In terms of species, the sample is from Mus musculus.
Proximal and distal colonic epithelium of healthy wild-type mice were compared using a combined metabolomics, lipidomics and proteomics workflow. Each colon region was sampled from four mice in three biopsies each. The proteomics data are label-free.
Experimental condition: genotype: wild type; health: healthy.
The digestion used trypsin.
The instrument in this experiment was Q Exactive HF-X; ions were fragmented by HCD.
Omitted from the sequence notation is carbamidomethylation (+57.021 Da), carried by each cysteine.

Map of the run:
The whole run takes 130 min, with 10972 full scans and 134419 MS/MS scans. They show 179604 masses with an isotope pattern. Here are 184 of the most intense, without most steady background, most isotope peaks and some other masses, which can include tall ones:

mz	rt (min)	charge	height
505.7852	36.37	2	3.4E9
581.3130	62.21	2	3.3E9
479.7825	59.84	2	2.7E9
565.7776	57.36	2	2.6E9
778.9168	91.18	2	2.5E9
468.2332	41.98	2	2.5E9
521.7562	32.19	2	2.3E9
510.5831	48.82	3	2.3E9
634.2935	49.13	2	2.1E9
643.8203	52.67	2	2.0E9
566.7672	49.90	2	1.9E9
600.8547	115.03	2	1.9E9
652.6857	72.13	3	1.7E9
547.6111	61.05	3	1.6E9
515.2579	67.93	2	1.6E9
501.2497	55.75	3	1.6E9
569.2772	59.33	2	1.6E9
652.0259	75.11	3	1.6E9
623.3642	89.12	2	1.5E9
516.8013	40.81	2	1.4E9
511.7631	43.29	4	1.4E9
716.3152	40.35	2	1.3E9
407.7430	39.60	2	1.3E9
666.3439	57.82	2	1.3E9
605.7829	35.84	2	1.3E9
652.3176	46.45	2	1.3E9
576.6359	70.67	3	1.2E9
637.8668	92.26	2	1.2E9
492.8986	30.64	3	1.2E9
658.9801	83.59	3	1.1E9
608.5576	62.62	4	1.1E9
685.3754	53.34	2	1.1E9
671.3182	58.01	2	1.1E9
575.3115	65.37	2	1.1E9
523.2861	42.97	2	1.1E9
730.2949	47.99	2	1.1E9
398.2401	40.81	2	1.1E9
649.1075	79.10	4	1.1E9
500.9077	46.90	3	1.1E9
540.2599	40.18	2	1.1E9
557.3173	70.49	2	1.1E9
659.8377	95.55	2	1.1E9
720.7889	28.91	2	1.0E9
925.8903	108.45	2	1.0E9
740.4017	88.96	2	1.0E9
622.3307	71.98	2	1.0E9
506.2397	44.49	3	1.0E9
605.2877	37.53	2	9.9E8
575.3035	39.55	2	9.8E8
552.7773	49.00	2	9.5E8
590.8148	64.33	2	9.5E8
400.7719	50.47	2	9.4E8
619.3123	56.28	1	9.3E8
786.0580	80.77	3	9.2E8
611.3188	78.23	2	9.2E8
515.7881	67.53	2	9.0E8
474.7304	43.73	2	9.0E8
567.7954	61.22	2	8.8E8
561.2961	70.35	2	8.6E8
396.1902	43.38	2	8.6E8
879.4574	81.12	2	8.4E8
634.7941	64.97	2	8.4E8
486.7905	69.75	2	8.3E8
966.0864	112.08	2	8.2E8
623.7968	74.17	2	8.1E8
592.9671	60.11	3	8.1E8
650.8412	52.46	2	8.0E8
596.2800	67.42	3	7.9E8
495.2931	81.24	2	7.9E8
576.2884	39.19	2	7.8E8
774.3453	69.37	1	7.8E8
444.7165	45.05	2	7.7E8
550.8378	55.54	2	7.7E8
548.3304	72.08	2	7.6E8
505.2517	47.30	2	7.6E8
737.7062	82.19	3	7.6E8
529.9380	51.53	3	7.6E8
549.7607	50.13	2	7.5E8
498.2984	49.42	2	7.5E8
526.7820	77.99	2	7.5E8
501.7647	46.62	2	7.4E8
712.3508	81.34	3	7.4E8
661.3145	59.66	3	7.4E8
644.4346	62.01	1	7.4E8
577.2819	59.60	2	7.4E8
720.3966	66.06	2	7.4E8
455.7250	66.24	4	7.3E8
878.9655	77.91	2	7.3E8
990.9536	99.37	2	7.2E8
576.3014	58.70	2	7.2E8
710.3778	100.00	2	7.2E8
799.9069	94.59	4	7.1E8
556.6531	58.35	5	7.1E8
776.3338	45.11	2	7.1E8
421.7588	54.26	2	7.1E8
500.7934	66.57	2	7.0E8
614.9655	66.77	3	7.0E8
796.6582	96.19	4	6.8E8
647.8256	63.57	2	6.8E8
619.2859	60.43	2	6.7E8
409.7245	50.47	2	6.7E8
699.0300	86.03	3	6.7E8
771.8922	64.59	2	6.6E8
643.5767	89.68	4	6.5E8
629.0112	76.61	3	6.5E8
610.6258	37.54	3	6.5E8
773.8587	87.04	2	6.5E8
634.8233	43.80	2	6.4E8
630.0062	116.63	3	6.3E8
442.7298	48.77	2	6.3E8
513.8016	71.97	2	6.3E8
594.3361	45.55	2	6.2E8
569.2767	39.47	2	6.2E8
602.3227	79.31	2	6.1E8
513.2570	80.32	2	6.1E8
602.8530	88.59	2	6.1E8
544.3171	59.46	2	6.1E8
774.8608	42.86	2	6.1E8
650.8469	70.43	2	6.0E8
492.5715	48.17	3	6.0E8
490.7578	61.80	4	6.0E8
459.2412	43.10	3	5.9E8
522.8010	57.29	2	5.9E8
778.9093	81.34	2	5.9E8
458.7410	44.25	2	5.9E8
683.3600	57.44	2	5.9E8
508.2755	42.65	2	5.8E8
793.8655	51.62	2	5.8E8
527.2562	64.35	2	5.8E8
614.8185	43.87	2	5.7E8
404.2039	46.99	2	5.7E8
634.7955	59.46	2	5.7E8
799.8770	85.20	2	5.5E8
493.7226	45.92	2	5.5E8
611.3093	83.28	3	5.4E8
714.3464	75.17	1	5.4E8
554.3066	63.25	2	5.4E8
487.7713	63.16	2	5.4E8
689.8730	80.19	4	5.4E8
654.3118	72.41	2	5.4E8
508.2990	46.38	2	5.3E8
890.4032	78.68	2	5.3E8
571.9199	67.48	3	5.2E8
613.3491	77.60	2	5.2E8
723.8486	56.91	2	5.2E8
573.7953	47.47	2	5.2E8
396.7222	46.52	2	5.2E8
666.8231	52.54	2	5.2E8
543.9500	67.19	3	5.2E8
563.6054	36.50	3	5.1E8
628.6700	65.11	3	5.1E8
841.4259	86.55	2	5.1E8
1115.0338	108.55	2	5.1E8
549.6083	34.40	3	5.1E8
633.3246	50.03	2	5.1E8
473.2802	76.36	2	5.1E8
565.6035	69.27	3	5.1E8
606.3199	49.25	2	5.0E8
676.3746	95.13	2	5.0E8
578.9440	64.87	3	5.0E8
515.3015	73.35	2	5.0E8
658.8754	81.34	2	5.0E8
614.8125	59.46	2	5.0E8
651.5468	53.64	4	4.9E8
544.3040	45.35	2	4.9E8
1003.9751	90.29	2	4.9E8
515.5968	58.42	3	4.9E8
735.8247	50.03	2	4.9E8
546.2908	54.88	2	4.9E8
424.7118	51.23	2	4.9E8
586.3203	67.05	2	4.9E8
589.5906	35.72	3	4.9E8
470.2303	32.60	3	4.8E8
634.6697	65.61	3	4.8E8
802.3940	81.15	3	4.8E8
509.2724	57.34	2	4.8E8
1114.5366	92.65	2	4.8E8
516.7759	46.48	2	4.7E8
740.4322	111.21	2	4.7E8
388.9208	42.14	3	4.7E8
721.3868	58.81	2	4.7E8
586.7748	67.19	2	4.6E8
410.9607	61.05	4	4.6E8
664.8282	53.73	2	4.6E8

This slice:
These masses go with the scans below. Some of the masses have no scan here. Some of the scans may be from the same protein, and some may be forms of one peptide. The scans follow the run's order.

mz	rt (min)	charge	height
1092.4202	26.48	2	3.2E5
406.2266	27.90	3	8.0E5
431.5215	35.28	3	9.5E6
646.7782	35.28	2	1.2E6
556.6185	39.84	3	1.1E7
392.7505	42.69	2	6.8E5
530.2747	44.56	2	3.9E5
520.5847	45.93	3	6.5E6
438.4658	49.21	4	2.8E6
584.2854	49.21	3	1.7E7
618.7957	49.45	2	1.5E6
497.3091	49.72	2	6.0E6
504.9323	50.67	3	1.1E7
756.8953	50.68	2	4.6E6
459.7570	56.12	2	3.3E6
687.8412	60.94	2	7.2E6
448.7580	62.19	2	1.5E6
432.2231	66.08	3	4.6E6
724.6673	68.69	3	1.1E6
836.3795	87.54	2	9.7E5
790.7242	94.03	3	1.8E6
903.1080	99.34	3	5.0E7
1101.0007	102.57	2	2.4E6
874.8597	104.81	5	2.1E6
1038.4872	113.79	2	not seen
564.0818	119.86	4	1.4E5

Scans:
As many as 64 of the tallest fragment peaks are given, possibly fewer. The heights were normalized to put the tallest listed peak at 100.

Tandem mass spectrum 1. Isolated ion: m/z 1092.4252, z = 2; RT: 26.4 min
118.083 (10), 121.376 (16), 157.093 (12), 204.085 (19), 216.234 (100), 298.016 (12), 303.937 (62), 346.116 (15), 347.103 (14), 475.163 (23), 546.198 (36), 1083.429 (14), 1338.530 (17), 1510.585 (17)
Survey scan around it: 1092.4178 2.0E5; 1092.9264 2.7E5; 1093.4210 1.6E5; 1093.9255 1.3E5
Peptide: [Acetyl]-SGCQAQGDCCSRPCGAQDK
Confidence: 90%
Annotated peaks:
1338.530  y11
1510.585  y13
347.103  b3
475.163  b4
546.198  b5
346.116  int. GCQ

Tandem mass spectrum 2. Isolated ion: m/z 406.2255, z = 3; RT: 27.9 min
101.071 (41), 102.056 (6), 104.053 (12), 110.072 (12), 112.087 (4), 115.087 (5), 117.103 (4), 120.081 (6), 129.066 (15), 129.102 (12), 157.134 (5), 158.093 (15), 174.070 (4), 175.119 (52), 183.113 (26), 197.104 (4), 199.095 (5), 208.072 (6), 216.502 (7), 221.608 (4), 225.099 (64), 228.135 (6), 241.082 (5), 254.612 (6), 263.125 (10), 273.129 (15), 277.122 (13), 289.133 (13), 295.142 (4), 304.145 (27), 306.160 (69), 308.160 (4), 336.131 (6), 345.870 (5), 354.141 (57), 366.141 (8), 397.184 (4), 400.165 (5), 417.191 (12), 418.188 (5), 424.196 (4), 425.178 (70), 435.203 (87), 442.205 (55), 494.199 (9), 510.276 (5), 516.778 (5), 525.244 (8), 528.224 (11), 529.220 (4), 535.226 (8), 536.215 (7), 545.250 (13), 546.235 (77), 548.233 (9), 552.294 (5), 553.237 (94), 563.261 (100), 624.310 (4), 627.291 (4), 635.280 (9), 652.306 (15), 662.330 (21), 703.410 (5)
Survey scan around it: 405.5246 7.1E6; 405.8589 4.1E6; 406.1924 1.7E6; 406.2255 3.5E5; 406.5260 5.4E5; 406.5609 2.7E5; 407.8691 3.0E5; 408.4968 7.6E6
Peptide: IASNQSVDVRK
Confidence: 65%
Annotated peaks:
703.410  y6
516.778  y9^2
552.294  y10^2
129.102  y1-H2O
157.134  a2
101.071  immonium Q
112.087  immonium R-NH3
Looks chimeric with: SHEAQVQEMR/3 at m/z 405.52, with y1 175.119, b2 225.099, y2 306.160, b3 354.141, b4 425.178, y3 435.203, b5 553.237, y4 563.261, b6 652.306, y5 662.330

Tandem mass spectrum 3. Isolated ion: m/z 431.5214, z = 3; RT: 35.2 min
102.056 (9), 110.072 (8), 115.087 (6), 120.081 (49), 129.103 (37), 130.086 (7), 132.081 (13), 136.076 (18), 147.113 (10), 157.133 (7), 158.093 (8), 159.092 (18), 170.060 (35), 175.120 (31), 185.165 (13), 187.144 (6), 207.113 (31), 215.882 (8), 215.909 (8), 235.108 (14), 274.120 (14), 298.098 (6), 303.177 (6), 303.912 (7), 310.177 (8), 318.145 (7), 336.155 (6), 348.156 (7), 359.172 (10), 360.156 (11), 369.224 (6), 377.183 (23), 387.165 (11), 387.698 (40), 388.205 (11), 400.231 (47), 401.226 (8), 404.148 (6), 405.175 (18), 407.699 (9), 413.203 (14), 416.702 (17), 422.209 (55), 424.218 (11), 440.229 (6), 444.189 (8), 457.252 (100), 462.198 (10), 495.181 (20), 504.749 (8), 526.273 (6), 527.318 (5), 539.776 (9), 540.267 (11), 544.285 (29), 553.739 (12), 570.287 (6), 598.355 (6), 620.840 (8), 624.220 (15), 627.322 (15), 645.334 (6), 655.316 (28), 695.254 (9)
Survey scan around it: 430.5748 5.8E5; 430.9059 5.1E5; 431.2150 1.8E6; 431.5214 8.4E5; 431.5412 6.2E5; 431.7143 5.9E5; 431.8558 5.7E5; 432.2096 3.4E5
Peptide: WCHDNGVNYK
Confidence: 90%
Annotated peaks:
147.113  y1
310.177  y2
424.218  y3
553.739  y9^2
129.103  y1-H2O
130.086  y1-NH3
110.072  immonium H
136.076  immonium Y
159.092  immonium W

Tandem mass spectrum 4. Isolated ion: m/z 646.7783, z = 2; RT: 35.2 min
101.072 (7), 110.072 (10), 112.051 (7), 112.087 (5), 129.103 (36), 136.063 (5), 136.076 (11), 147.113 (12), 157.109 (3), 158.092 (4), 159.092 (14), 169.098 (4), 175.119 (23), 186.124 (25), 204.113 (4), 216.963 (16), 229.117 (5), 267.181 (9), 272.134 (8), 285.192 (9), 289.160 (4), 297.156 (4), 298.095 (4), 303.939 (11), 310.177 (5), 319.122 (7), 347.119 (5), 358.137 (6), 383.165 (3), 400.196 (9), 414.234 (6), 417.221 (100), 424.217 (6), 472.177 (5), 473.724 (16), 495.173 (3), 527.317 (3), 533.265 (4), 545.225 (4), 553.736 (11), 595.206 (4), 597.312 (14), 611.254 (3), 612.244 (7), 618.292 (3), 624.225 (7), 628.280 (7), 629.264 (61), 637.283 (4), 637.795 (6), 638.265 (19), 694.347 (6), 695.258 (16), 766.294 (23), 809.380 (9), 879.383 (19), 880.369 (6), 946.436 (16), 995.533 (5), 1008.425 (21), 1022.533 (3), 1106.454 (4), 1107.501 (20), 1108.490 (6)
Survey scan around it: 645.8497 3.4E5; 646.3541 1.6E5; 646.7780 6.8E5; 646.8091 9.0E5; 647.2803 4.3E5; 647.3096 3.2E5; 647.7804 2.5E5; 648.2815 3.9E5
Same neutral mass as scan 3, in a different charge state and at about the same time. The peaks in common include that scan's y1, y2, y3 and y9^2.
Peptide: WCHDNGVNYK
Confidence: 99%
Annotated peaks:
147.113  y1
310.177  y2
424.217  y3
694.347  y6
809.380  y7
946.436  y8
473.724  y8^2
1106.454  y9
553.736  y9^2
347.119  b2
129.103  y1-H2O
545.225  y9-NH3^2
319.122  a2
638.265  parent-NH3^2
110.072  immonium H
136.076  immonium Y
159.092  immonium W
Looks chimeric with: GKVELAAECCR/2 at m/z 646.81, with y1 175.119, b2 186.124, b3 285.192, b4 414.234, b5 527.317, y4 624.225, y5 695.258, y6 766.294, y7 879.383, y8 1008.425

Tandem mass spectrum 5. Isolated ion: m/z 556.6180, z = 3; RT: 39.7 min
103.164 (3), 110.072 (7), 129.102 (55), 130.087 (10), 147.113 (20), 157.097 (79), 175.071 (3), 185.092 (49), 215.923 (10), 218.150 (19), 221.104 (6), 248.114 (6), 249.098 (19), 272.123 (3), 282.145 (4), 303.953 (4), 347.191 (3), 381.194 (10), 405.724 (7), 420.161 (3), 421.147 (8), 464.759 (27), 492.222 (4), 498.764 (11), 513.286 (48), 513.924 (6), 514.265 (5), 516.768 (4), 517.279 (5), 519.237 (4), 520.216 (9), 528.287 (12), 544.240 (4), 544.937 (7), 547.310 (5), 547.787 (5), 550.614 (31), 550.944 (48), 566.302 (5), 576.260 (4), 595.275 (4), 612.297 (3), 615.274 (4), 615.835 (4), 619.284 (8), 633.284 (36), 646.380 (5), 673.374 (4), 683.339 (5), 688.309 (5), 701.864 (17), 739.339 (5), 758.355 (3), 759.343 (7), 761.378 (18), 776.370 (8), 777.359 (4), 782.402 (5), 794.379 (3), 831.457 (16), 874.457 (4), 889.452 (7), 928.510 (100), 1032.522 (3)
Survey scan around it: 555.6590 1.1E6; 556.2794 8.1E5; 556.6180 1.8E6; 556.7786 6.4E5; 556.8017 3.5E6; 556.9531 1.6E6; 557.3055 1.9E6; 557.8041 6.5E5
Peptide: QHGDVVSAIKGGGDEAK
Confidence: 99%
Annotated peaks:
147.113  y1
218.150  y2
347.191  y3
519.237  y5
576.260  y6
633.284  y7
761.378  y8
381.194  y8^2
874.457  y9
1032.522  y11
516.768  y11^2
566.302  y12^2
615.835  y13^2
701.864  y15^2
794.379  b8
129.102  y1-H2O
130.087  y1-NH3
615.274  y7-H2O
248.114  b2-H2O
249.098  b2-NH3
420.161  b4-H2O
421.147  b4-NH3
520.216  b5-NH3
619.284  b6-NH3
776.370  b8-H2O
777.359  b8-NH3
889.452  b9-H2O
550.614  parent-H2O^3
550.944  parent-NH3^3
272.123  int. GDV
110.072  immonium H
Looks chimeric with: SPPGQVTEAVK/2 at m/z 556.80, with b2 185.092, b3 282.145, y5 547.310, y6 646.380, y8 831.457, y9 928.510

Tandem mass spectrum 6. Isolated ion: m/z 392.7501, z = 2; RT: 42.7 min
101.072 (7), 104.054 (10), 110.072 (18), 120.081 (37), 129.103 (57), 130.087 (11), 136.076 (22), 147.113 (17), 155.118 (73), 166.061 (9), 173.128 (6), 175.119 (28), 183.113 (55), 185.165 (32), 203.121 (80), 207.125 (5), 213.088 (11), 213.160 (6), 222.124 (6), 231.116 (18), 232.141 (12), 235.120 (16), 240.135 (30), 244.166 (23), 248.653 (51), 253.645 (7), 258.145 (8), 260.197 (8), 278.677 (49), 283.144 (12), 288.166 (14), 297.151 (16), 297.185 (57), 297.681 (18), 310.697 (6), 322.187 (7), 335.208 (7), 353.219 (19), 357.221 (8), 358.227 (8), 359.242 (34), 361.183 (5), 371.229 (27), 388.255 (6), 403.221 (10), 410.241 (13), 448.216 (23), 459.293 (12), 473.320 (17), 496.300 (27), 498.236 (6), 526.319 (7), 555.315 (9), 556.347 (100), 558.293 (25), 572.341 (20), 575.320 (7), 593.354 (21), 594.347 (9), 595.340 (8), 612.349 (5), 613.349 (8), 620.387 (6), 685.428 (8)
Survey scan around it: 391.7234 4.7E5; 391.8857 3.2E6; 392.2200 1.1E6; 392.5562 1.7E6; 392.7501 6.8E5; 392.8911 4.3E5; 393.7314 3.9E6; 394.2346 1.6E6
Peptide: VIQSLPK
Confidence: 90%
Annotated peaks:
147.113  y1
244.166  y2
572.341  y5
685.428  y6
213.160  b2
129.103  y1-H2O
130.087  y1-NH3
555.315  y5-NH3
410.241  b4-H2O
185.165  a2
101.072  immonium Q
Looks chimeric with: EKIPDPHALR/3 at m/z 392.56, with y1 175.119, b2 258.145, y3 359.242, b3 371.229, y4 496.300, y5 593.354

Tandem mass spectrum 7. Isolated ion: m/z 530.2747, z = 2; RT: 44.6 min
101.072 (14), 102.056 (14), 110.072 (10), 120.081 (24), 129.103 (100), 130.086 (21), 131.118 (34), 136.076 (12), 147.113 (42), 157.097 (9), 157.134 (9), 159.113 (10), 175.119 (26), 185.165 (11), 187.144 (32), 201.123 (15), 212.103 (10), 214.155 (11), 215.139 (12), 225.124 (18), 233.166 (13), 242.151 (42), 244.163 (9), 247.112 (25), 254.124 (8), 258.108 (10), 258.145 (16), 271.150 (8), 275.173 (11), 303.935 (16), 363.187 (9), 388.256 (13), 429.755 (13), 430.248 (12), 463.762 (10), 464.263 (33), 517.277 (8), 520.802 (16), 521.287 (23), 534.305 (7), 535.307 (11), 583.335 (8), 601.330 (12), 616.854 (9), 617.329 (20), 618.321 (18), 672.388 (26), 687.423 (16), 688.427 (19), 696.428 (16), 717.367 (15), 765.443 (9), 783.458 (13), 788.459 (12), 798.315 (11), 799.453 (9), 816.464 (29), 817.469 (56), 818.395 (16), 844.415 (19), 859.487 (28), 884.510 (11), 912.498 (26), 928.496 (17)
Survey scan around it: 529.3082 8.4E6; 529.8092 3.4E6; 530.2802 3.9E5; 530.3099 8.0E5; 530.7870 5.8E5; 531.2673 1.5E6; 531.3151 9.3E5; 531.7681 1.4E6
Peptide: QLTGGLDAER
Confidence: 60%
Annotated peaks:
175.119  y1
818.395  y8
242.151  b2
225.124  b2-NH3
101.072  a1
214.155  a2
102.056  immonium E

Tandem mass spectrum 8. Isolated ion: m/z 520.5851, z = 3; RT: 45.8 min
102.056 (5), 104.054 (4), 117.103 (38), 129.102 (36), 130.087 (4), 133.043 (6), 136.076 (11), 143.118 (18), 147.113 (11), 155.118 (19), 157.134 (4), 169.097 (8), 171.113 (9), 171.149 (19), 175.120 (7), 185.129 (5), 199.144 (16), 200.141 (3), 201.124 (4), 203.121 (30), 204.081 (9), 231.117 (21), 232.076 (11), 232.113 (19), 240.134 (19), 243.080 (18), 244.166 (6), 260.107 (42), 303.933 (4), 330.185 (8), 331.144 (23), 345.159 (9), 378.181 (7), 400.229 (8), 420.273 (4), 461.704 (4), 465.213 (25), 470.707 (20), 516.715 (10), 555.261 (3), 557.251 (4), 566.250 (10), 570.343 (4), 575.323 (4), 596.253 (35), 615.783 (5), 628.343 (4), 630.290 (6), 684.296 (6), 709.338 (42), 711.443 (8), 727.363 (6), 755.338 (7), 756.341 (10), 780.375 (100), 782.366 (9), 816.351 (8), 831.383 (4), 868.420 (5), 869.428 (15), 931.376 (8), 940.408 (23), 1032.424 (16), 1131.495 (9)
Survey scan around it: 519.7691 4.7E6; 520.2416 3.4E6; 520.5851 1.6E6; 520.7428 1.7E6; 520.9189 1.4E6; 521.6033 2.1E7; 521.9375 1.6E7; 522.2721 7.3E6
Peptide: VMVVVTDGESHDGSK
Confidence: 99%
Annotated peaks:
147.113  y1
630.290  y6
816.351  y8
931.376  y9
1032.424  y10
516.715  y10^2
1131.495  y11
566.250  y11^2
615.783  y12^2
231.117  b2
330.185  b3
129.102  y1-H2O
130.087  y1-NH3
203.121  a2
102.056  immonium E
104.054  immonium M
Looks chimeric with: VCALMSCAK/2 at m/z 520.24, with b2 260.107, b3 331.144, y3 378.181, y4 465.213, y5 596.253, y6 709.338, y7 780.375, y8 940.408

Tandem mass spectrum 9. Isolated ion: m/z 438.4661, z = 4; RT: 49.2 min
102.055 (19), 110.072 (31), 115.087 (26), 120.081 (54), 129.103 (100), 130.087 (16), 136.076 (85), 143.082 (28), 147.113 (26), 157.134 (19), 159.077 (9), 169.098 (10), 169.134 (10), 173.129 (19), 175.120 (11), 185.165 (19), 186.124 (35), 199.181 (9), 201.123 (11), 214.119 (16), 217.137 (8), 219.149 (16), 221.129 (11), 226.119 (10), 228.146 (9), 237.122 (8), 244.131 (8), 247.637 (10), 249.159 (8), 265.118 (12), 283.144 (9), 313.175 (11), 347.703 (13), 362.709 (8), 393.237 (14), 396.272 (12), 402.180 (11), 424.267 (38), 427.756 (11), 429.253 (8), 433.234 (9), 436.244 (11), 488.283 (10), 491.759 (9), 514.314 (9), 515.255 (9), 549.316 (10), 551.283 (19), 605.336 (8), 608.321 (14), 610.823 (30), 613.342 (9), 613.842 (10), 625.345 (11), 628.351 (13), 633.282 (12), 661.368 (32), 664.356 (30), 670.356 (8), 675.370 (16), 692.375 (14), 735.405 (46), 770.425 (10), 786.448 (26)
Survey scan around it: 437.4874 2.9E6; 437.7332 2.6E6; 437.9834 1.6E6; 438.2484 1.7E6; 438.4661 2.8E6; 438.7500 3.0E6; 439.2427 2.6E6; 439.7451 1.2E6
Peptide: NYKSEEEFVHINNK
Confidence: 90%
Annotated peaks:
147.113  y1
488.283  y4
625.345  y5
313.175  y5^2
362.709  y6^2
436.244  y7^2
129.103  y1-H2O
130.087  y1-NH3
244.131  y2-NH3
608.321  y5-NH3
491.759  y8-H2O^2
102.055  immonium E
110.072  immonium H
120.081  immonium F
136.076  immonium Y

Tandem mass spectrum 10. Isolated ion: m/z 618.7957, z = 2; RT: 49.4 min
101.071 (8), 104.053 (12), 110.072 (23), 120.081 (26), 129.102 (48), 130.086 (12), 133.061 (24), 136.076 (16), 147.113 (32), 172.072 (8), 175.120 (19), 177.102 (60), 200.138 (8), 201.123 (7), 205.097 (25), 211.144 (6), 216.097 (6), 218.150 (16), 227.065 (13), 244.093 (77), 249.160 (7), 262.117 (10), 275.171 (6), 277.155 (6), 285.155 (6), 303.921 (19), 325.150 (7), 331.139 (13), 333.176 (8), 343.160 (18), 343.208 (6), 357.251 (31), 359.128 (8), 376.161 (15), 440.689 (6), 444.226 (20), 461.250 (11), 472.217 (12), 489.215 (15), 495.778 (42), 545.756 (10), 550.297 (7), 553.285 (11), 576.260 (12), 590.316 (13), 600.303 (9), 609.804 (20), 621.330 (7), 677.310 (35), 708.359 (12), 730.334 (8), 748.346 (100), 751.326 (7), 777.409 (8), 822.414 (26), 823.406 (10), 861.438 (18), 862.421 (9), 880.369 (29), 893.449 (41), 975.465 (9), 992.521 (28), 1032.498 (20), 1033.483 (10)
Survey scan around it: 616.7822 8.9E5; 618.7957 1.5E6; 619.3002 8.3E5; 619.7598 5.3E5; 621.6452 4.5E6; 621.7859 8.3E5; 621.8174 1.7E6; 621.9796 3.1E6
Peptide: GFGNIATNEDAK
Confidence: 99%
Annotated peaks:
147.113  y1
218.150  y2
333.176  y3
576.260  y5
677.310  y6
748.346  y7
861.438  y8
975.465  y9
1032.498  y10
205.097  b2
262.117  b3
376.161  b4
129.102  y1-H2O
130.086  y1-NH3
200.138  y2-H2O
201.123  y2-NH3
730.334  y7-H2O
472.217  b5-NH3
177.102  a2
285.155  int. GNI
120.081  immonium F
Looks chimeric with: DQVANSAFVER/2 at m/z 618.31, with y1 175.120, b2 244.093, b3 343.160, y4 550.297, y7 822.414, y8 893.449, y9 992.521

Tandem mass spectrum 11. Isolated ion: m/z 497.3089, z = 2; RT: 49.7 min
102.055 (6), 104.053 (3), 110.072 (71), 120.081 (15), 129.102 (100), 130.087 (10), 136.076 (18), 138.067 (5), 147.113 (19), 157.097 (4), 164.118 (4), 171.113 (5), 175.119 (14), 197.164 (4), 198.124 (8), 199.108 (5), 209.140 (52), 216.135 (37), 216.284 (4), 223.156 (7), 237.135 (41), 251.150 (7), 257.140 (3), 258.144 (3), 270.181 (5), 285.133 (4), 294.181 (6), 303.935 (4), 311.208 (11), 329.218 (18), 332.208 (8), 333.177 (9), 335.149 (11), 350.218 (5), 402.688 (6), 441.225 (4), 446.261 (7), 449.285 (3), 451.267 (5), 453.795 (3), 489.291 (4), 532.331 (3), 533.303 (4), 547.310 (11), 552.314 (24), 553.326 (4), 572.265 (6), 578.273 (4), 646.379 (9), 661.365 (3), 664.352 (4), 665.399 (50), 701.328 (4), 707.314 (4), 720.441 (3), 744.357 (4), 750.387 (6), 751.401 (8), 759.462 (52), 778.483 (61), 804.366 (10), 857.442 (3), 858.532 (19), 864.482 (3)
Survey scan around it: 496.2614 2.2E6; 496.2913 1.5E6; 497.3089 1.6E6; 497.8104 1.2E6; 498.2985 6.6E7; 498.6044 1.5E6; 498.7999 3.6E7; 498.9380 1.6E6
Peptide: SKIITYIR
Confidence: 99%
Annotated peaks:
175.119  y1
451.267  y3
552.314  y4
665.399  y5
778.483  y6
453.795  y7^2
216.135  b2
329.218  b3
198.124  b2-H2O
199.108  b2-NH3
311.208  b3-H2O
136.076  immonium Y
Looks chimeric with: HVLVTLGEK/2 at m/z 498.30, with y1 147.113, b2 237.135, y3 333.177, b3 350.218, y4 446.261, b4 449.285, y5 547.310, y6 646.379, b7 720.441, y7 759.462, y8 858.532

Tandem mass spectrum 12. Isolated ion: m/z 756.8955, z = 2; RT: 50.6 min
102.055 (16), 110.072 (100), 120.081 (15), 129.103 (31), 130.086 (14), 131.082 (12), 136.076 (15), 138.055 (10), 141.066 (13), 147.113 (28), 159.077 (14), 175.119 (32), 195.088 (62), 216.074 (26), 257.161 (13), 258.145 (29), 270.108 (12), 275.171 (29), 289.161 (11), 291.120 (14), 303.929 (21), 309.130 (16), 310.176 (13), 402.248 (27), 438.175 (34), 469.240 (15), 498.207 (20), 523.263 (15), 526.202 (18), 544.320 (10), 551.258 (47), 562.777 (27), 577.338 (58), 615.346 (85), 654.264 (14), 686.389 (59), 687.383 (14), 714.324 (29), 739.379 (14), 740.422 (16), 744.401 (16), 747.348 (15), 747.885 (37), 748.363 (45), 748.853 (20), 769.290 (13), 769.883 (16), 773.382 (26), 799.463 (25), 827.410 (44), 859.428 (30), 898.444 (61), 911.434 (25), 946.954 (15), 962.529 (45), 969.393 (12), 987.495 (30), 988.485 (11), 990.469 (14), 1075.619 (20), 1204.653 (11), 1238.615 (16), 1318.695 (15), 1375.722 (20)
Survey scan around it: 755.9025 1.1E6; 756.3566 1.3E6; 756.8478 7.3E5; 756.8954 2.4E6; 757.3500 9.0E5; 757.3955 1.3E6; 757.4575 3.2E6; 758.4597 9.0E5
Peptide: HGNEIYIAPSGVQK
Confidence: 99%
Annotated peaks:
147.113  y1
275.171  y2
615.346  y6
686.389  y7
799.463  y8
962.529  y9
1075.619  y10
1204.653  y11
1318.695  y12
1375.722  y13
195.088  b2
309.130  b3
438.175  b4
551.258  b5
714.324  b6
827.410  b7
898.444  b8
1238.615  b12
129.103  y1-H2O
130.086  y1-NH3
257.161  y2-H2O
258.145  y2-NH3
291.120  b3-H2O
523.263  a5
747.885  parent-H2O^2
469.240  int. PSGVQ
102.055  immonium E
110.072  immonium H
136.076  immonium Y

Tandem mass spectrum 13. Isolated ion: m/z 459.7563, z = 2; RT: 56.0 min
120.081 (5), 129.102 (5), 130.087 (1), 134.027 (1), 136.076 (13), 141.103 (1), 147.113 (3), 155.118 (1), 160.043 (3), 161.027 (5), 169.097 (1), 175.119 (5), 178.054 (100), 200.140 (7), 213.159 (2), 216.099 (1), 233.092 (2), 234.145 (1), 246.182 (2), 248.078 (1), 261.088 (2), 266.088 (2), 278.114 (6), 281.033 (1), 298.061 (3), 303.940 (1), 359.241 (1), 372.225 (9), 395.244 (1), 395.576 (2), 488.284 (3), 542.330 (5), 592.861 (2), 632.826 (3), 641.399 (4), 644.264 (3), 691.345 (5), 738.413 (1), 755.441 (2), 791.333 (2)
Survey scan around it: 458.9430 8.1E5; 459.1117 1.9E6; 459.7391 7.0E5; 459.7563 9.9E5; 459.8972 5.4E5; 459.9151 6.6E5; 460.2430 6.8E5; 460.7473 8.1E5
Peptide: YNVGLPGAK
Confidence: 99%
Annotated peaks:
147.113  y1
372.225  y4
542.330  y6
641.399  y7
755.441  y8
278.114  b2
129.102  y1-H2O
130.087  y1-NH3
200.140  y2-H2O
738.413  y8-NH3
261.088  b2-NH3
136.076  immonium Y

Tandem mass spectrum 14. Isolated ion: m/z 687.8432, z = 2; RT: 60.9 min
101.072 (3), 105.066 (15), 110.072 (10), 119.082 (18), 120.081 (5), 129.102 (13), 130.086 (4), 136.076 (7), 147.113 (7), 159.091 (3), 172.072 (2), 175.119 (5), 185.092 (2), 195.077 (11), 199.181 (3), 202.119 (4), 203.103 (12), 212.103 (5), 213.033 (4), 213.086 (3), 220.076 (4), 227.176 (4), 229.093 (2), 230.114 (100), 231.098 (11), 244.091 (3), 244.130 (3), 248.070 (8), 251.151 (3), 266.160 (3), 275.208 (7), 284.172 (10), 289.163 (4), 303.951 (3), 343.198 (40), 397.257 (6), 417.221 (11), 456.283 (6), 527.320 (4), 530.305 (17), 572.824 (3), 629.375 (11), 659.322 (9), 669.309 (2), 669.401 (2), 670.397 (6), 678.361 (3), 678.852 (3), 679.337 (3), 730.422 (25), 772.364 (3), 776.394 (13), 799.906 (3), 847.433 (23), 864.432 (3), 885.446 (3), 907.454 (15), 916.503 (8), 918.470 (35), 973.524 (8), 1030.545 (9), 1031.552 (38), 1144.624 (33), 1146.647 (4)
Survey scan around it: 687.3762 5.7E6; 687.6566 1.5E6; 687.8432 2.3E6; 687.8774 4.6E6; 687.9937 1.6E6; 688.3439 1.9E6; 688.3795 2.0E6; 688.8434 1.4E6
Peptide: TENGGWTVIQNR
Confidence: 99%
Annotated peaks:
175.119  y1
289.163  y2
417.221  y3
530.305  y4
629.375  y5
730.422  y6
916.503  y7
973.524  y8
1030.545  y9
231.098  b2
213.086  b2-H2O
203.103  a2
229.093  int. NGG
101.072  immonium Q
159.091  immonium W
Looks chimeric with: TQILAASYELHK/2 at m/z 687.38, with y1 147.113, b2 230.114, y2 284.172, b3 343.198, y3 397.257, b4 456.283, b5 527.320, y6 776.394, y7 847.433, y8 918.470, y9 1031.552

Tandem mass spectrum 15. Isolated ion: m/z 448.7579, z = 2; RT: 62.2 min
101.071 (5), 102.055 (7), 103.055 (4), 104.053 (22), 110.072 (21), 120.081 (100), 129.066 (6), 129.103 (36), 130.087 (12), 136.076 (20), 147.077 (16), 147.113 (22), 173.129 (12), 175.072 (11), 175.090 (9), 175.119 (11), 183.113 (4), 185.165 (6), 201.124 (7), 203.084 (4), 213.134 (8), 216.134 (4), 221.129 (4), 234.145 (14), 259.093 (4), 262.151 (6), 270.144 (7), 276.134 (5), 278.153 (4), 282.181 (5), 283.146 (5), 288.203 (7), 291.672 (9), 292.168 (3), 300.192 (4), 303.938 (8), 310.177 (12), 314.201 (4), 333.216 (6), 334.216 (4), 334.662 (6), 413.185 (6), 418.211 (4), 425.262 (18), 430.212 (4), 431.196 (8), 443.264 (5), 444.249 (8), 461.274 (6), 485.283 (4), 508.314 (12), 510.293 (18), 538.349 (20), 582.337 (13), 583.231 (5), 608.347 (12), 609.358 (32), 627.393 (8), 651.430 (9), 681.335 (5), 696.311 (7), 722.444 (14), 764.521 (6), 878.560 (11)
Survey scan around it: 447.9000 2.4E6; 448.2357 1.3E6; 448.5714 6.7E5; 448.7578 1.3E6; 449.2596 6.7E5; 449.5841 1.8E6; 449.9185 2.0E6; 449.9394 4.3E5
Peptide: SSIVSLYK
Confidence: 99%
Annotated peaks:
147.113  y1
310.177  y2
510.293  y4
609.358  y5
722.444  y6
175.072  b2
129.103  y1-H2O
130.087  y1-NH3
292.168  y2-H2O
270.144  b3-H2O
147.077  a2
282.181  int. SIV-H2O
300.192  int. SIV
136.076  immonium Y
Looks chimeric with: MAEHNLLLHLR/3 at m/z 449.58, with y1 175.119, b2 203.084, y2 288.203, y3 425.262, y4 538.349, b5 583.231, y5 651.430, b6 696.311, y7 878.560

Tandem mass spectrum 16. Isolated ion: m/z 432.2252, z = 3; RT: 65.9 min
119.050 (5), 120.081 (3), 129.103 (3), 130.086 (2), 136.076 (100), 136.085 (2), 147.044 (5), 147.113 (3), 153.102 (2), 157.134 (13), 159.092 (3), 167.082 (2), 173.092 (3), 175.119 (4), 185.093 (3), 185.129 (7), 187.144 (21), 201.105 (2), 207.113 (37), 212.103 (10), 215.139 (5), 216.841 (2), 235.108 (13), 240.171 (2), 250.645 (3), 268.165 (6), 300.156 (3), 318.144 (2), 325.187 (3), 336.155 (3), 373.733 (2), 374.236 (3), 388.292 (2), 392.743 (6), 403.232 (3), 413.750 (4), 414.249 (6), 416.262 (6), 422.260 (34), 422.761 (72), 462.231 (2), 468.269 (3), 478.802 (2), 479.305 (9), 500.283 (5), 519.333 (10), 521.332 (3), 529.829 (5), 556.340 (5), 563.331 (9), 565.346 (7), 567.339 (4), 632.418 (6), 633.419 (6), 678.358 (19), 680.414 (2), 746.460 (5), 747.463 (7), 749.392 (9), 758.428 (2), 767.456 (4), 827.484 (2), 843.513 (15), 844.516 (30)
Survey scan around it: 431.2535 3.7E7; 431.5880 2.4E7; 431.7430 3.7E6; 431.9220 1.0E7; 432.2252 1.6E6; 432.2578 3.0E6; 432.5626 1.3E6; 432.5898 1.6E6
Peptide: GCVKTADFGLAR
Confidence: 75%
Annotated peaks:
175.119  y1
416.262  y4
563.331  y5
678.358  y6
749.392  y7
300.156  b6-H2O^2
120.081  immonium F

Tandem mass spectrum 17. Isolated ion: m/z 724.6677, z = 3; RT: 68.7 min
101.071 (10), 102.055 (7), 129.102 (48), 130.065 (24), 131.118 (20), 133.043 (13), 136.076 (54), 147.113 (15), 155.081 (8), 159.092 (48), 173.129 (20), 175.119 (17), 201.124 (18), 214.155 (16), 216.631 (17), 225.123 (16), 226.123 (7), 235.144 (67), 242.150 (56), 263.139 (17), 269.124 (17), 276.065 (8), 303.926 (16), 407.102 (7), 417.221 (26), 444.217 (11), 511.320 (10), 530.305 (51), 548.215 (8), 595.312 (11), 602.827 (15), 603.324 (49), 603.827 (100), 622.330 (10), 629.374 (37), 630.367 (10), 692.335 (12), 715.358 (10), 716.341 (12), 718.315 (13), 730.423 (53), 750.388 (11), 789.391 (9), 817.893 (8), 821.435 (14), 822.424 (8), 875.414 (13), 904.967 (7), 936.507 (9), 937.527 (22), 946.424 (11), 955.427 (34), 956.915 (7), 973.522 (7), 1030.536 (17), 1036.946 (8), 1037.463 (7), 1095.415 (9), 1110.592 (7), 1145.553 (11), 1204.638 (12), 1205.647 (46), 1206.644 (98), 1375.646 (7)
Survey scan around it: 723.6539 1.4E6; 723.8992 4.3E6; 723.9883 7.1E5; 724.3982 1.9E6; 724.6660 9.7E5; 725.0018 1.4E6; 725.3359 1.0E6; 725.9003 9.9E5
Against scan 14, this peptide measures about 797.31 Da heavier. Recurring here: scan 14's y1, y3, y4, y5, y6, y8 and y9.
Peptide: VYCDMKTEN[Deamidated]GGWTVIQNR
Confidence: 98%
Annotated peaks:
175.119  y1
417.221  y3
530.305  y4
629.374  y5
730.423  y6
973.522  y8
1030.536  y9
1145.553  y10
1375.646  y12
817.893  y14^2
875.414  y15^2
955.427  y16^2
1036.946  y17^2
263.139  b2
946.424  y16-H2O^2
235.144  a2
407.102  int. CDM
101.071  immonium Q
102.055  immonium E
133.043  immonium C(cam)
136.076  immonium Y
159.092  immonium W

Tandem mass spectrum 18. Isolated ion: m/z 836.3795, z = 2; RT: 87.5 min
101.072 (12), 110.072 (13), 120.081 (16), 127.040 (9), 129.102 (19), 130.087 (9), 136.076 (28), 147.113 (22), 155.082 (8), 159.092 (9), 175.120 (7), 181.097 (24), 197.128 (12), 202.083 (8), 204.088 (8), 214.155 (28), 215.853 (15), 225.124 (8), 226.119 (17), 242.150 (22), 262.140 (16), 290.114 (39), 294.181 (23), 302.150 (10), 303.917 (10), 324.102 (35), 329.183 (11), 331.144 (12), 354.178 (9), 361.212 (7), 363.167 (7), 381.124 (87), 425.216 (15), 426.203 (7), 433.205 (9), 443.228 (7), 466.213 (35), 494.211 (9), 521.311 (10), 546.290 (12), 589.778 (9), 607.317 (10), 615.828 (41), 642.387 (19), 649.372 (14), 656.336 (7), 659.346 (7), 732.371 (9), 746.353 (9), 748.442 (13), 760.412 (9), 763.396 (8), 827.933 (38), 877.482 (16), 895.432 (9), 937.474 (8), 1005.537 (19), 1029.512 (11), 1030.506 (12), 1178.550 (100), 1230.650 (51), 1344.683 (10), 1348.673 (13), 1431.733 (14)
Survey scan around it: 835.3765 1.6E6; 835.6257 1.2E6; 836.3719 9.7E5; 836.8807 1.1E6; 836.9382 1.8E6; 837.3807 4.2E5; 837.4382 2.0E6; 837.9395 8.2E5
Peptide: YCGLPGEYWLGNDK
Confidence: 99%
Annotated peaks:
147.113  y1
262.140  y2
433.205  y4
546.290  y5
732.371  y6
895.432  y7
1178.550  y10
589.778  y10^2
324.102  b2
381.124  b3
494.211  b4
129.102  y1-H2O
130.087  y1-NH3
466.213  a4
331.144  int. CGL
746.353  int. PGEYWL
136.076  immonium Y
159.092  immonium W
Looks chimeric with: QLSNPQQEVQNIFK/2 at m/z 836.94, with b2 242.150, y2 294.181, b3 329.183, b4 443.228, y4 521.311, y5 649.372, y6 748.442, y7 877.482, y8 1005.537, y10 1230.650, y12 1431.733

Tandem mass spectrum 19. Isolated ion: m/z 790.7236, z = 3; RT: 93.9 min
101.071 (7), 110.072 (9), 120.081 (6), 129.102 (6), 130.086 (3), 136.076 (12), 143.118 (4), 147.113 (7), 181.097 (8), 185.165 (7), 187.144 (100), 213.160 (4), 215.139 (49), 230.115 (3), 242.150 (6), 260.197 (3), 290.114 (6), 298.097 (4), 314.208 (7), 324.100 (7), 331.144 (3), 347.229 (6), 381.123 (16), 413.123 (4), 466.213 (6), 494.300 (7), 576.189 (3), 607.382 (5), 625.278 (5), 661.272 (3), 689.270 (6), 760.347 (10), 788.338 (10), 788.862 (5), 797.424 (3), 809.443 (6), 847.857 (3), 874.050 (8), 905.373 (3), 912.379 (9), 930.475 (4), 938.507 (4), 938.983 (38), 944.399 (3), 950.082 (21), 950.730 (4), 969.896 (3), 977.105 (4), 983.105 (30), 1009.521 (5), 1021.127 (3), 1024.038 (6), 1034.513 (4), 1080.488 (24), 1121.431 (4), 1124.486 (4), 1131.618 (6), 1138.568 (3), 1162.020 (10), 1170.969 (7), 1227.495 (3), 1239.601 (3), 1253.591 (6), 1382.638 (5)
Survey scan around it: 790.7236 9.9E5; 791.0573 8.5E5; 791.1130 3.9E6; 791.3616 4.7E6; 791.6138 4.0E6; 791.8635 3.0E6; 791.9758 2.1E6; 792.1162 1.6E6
Compared with scan 18, this peptide measures about 698.40 Da heavier. Shared peaks include scan 18's b2 and b3. Moved by the same mass, divided by the ion's charge: scan 18's y4 to 1131.618 (y10 here), y10^2 to 938.983 (y16^2 here).
Peptide: YCGLPGEYWLGNDKISQLTR
Confidence: 90%
Annotated peaks:
1131.618  y10
797.424  y13^2
938.983  y16^2
1024.038  y18^2
324.100  b2
381.123  b3
930.475  y16-NH3^2
101.071  immonium Q
136.076  immonium Y
Looks chimeric with: TLVLDCHYPEDEIGHEDEAESDIFSIK/4 at m/z 791.11, with y1 147.113, b2 215.139, y2 260.197, b3 314.208, y3 347.229, y4 494.300, y5 607.382, y7 809.443, y9 1009.521, y10 1138.568, y11 1253.591, y12 1382.638

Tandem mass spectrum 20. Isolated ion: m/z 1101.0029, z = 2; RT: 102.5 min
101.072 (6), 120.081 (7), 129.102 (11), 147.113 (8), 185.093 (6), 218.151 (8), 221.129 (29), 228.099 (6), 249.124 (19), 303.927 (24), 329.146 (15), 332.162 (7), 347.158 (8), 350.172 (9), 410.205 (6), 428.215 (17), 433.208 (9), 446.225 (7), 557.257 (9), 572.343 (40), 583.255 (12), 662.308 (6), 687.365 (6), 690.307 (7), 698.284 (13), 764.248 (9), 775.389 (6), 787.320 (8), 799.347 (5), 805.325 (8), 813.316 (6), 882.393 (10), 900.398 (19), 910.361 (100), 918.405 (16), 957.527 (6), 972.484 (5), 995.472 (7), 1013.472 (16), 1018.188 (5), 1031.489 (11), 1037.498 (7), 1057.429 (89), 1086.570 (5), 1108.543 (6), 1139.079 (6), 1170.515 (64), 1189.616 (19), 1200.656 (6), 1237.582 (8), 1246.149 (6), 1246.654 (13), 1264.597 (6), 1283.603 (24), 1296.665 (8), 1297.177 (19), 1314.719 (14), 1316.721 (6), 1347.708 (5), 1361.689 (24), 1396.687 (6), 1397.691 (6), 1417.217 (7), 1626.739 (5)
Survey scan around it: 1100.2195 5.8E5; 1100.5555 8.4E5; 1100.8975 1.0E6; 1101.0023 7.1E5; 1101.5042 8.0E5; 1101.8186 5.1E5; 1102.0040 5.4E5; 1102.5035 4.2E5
Peptide: TSGTVEDDLIIFPDDCEFK
Confidence: 99%
Annotated peaks:
147.113  y1
583.255  y4
698.284  y5
813.316  y6
910.361  y7
1057.429  y8
1170.515  y9
1283.603  y10
1396.687  y11
1626.739  y13
347.158  b4
446.225  b5
690.307  b7
805.325  b8
918.405  b9
1031.489  b10
129.102  y1-H2O
228.099  b3-H2O
329.146  b4-H2O
428.215  b5-H2O
557.257  b6-H2O
787.320  b8-H2O
900.398  b9-H2O
1013.472  b10-H2O
120.081  immonium F
1397.691  y11 13C

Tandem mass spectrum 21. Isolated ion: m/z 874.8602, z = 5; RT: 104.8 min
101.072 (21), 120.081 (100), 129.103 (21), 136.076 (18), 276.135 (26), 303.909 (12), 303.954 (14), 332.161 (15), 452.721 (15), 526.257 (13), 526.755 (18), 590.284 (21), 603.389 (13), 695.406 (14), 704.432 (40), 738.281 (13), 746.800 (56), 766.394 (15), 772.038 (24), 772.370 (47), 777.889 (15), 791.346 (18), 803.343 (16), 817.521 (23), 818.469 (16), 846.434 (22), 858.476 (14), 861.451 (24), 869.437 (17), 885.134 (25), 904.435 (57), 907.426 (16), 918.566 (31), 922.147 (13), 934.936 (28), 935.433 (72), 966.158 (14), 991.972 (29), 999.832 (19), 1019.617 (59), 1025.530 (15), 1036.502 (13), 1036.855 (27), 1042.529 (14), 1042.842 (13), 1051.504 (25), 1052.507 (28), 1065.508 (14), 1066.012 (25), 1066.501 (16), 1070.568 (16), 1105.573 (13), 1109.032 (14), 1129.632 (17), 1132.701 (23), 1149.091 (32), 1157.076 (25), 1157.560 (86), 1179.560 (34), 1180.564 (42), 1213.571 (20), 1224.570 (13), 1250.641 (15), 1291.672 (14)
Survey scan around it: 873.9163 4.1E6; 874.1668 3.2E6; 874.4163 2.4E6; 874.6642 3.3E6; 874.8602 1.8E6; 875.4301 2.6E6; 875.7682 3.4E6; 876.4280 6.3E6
Peptide: EKNPLLYLTGIQTDQAGDISCTAEINPLKLPHTAPSVSFK with an M+3 precursor
Confidence: 70%
Annotated peaks:
1070.568  y10
818.469  y15^2
1105.573  y20^2
1149.091  y21^2
766.394  y21^3
1291.672  y24^2
861.451  y24^3
885.134  y25^3
966.158  y27^3
999.832  y28^3
1042.529  y29^3
695.406  b6
858.476  b7
1129.632  b10
129.103  y1-H2O
101.072  immonium Q
120.081  immonium F
136.076  immonium Y

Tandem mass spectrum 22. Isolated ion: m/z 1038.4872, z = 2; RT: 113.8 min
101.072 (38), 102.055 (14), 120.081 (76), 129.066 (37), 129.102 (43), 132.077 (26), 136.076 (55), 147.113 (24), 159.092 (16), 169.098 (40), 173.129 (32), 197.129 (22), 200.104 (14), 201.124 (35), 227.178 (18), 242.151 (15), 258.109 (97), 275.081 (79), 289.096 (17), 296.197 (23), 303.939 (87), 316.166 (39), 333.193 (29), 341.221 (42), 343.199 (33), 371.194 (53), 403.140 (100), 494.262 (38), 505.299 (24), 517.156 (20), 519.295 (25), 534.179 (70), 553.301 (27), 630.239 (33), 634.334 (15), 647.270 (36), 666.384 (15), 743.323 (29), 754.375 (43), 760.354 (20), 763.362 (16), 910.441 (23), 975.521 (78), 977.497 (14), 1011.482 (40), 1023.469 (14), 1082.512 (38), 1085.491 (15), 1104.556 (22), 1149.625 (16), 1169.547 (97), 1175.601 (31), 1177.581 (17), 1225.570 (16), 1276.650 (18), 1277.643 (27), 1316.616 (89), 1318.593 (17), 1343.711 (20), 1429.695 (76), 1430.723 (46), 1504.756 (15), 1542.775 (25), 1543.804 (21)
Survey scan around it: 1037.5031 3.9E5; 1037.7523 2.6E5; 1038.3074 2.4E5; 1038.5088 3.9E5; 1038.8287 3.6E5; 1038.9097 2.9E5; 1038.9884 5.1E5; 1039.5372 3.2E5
Peptide: NCQMLLFSATFEDSVWK
Confidence: 99%
Annotated peaks:
147.113  y1
333.193  y2
519.295  y4
763.362  y6
910.441  y7
1011.482  y8
1082.512  y9
1169.547  y10
1316.616  y11
1429.695  y12
1542.775  y13
275.081  b2
403.140  b3
534.179  b4
647.270  b5
760.354  b6
129.102  y1-H2O
316.166  y2-NH3
517.156  b4-NH3
630.239  b5-NH3
743.323  b6-NH3
289.096  int. CQ
101.072  immonium Q
102.055  immonium E
120.081  immonium F
159.092  immonium W

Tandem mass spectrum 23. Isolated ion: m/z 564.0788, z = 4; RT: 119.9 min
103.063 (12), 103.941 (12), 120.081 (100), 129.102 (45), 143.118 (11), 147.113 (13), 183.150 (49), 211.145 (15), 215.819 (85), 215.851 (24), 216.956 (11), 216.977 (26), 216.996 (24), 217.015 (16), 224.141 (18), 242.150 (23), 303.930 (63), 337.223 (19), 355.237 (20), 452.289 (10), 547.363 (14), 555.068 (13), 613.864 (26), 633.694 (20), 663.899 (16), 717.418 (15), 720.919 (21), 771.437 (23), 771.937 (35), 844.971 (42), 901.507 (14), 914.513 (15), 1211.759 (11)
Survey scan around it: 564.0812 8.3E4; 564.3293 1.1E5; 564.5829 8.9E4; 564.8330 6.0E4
Peptide: QLIPIFTDVALKFEHQLIK
Confidence: 99%
Annotated peaks:
147.113  y1
914.513  y7
613.864  y10^2
720.919  y12^2
771.437  y13^2
844.971  y14^2
901.507  y15^2
633.694  y16^3
242.150  b2
355.237  b3
452.289  b4
129.102  y1-H2O
224.141  b2-H2O
337.223  b3-H2O
547.363  b5-H2O
183.150  int. IP-CO
211.145  int. IP
120.081  immonium F
771.937  y13^2 13C

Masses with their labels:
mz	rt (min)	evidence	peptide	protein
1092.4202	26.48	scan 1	[Acetyl]-SGCQAQGDCCSRPCGAQDK	Apip
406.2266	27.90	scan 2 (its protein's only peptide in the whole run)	IASNQSVDVRK (uncertain)	Polyprotein (F8TZM4), if the peptide is right (rests on one peptide)
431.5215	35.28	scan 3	WCHDNGVNYK	Fn1
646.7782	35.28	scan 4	WCHDNGVNYK	Fn1
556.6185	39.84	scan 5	QHGDVVSAIKGGGDEAK	Nherf1
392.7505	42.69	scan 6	VIQSLPK	Acbd5
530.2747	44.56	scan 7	QLTGGLDAER (uncertain)	Eif4g3, if the peptide is right
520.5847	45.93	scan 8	VMVVVTDGESHDGSK	Itga2
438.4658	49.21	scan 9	NYKSEEEFVHINNK	Kars1
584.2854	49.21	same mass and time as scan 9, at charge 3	NYKSEEEFVHINNK	Kars1
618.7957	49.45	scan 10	GFGNIATNEDAK	Fgb
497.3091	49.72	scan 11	SKIITYIR	Kars1
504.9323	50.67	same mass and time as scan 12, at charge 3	HGNEIYIAPSGVQK	Apip
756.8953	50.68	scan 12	HGNEIYIAPSGVQK	Apip
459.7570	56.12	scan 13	YNVGLPGAK	Itga2
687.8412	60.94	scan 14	TENGGWTVIQNR	Fgb
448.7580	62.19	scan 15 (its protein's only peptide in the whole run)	SSIVSLYK	Slc9a2 (or a close relative) (rests on one peptide)
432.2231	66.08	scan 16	GCVKTADFGLAR (uncertain)	Cdk10, if the peptide is right
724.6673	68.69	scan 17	VYCDMKTEN[Deamidated]GGWTVIQNR	Fgb
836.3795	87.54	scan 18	YCGLPGEYWLGNDK	Fgb
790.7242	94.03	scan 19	YCGLPGEYWLGNDKISQLTR	Fgb
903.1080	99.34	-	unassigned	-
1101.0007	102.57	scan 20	TSGTVEDDLIIFPDDCEFK	Adrm1
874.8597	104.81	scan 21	EKNPLLYLTGIQTDQAGDISCTAEINPLKLPHTAPSVSFK with an M+3 precursor (uncertain)	Itga2, if the peptide is right
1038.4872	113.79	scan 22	NCQMLLFSATFEDSVWK	Ddx19a
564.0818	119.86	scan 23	QLIPIFTDVALKFEHQLIK	Gtf3c4

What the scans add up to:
- Scans 1 and 12: 2 peptides of Methylthioribulose-1-phosphate dehydratase (Apip, Q9WVQ5). These scans cover residues 2-20 and 51-64 of its 241 residues.
- Scans 8 and 13: 2 peptides of Integrin alpha-2 (Itga2, Q62469). These scans cover residues 27-35 and 274-288 of its 1178 residues. Scan 21 may belong here too.
- Scans 9 and 11: 2 peptides of Lysine--tRNA ligase (Kars1, Q99MN1). These scans cover residues 160-173 and 246-253 of its 595 residues.
- Scans 10, 14, 17, 18 and 19: 5 peptides of Fibrinogen beta chain (Fgb, Q8K0E8). These scans cover residues 258-275, 292-303 and 305-324 of its 481 residues.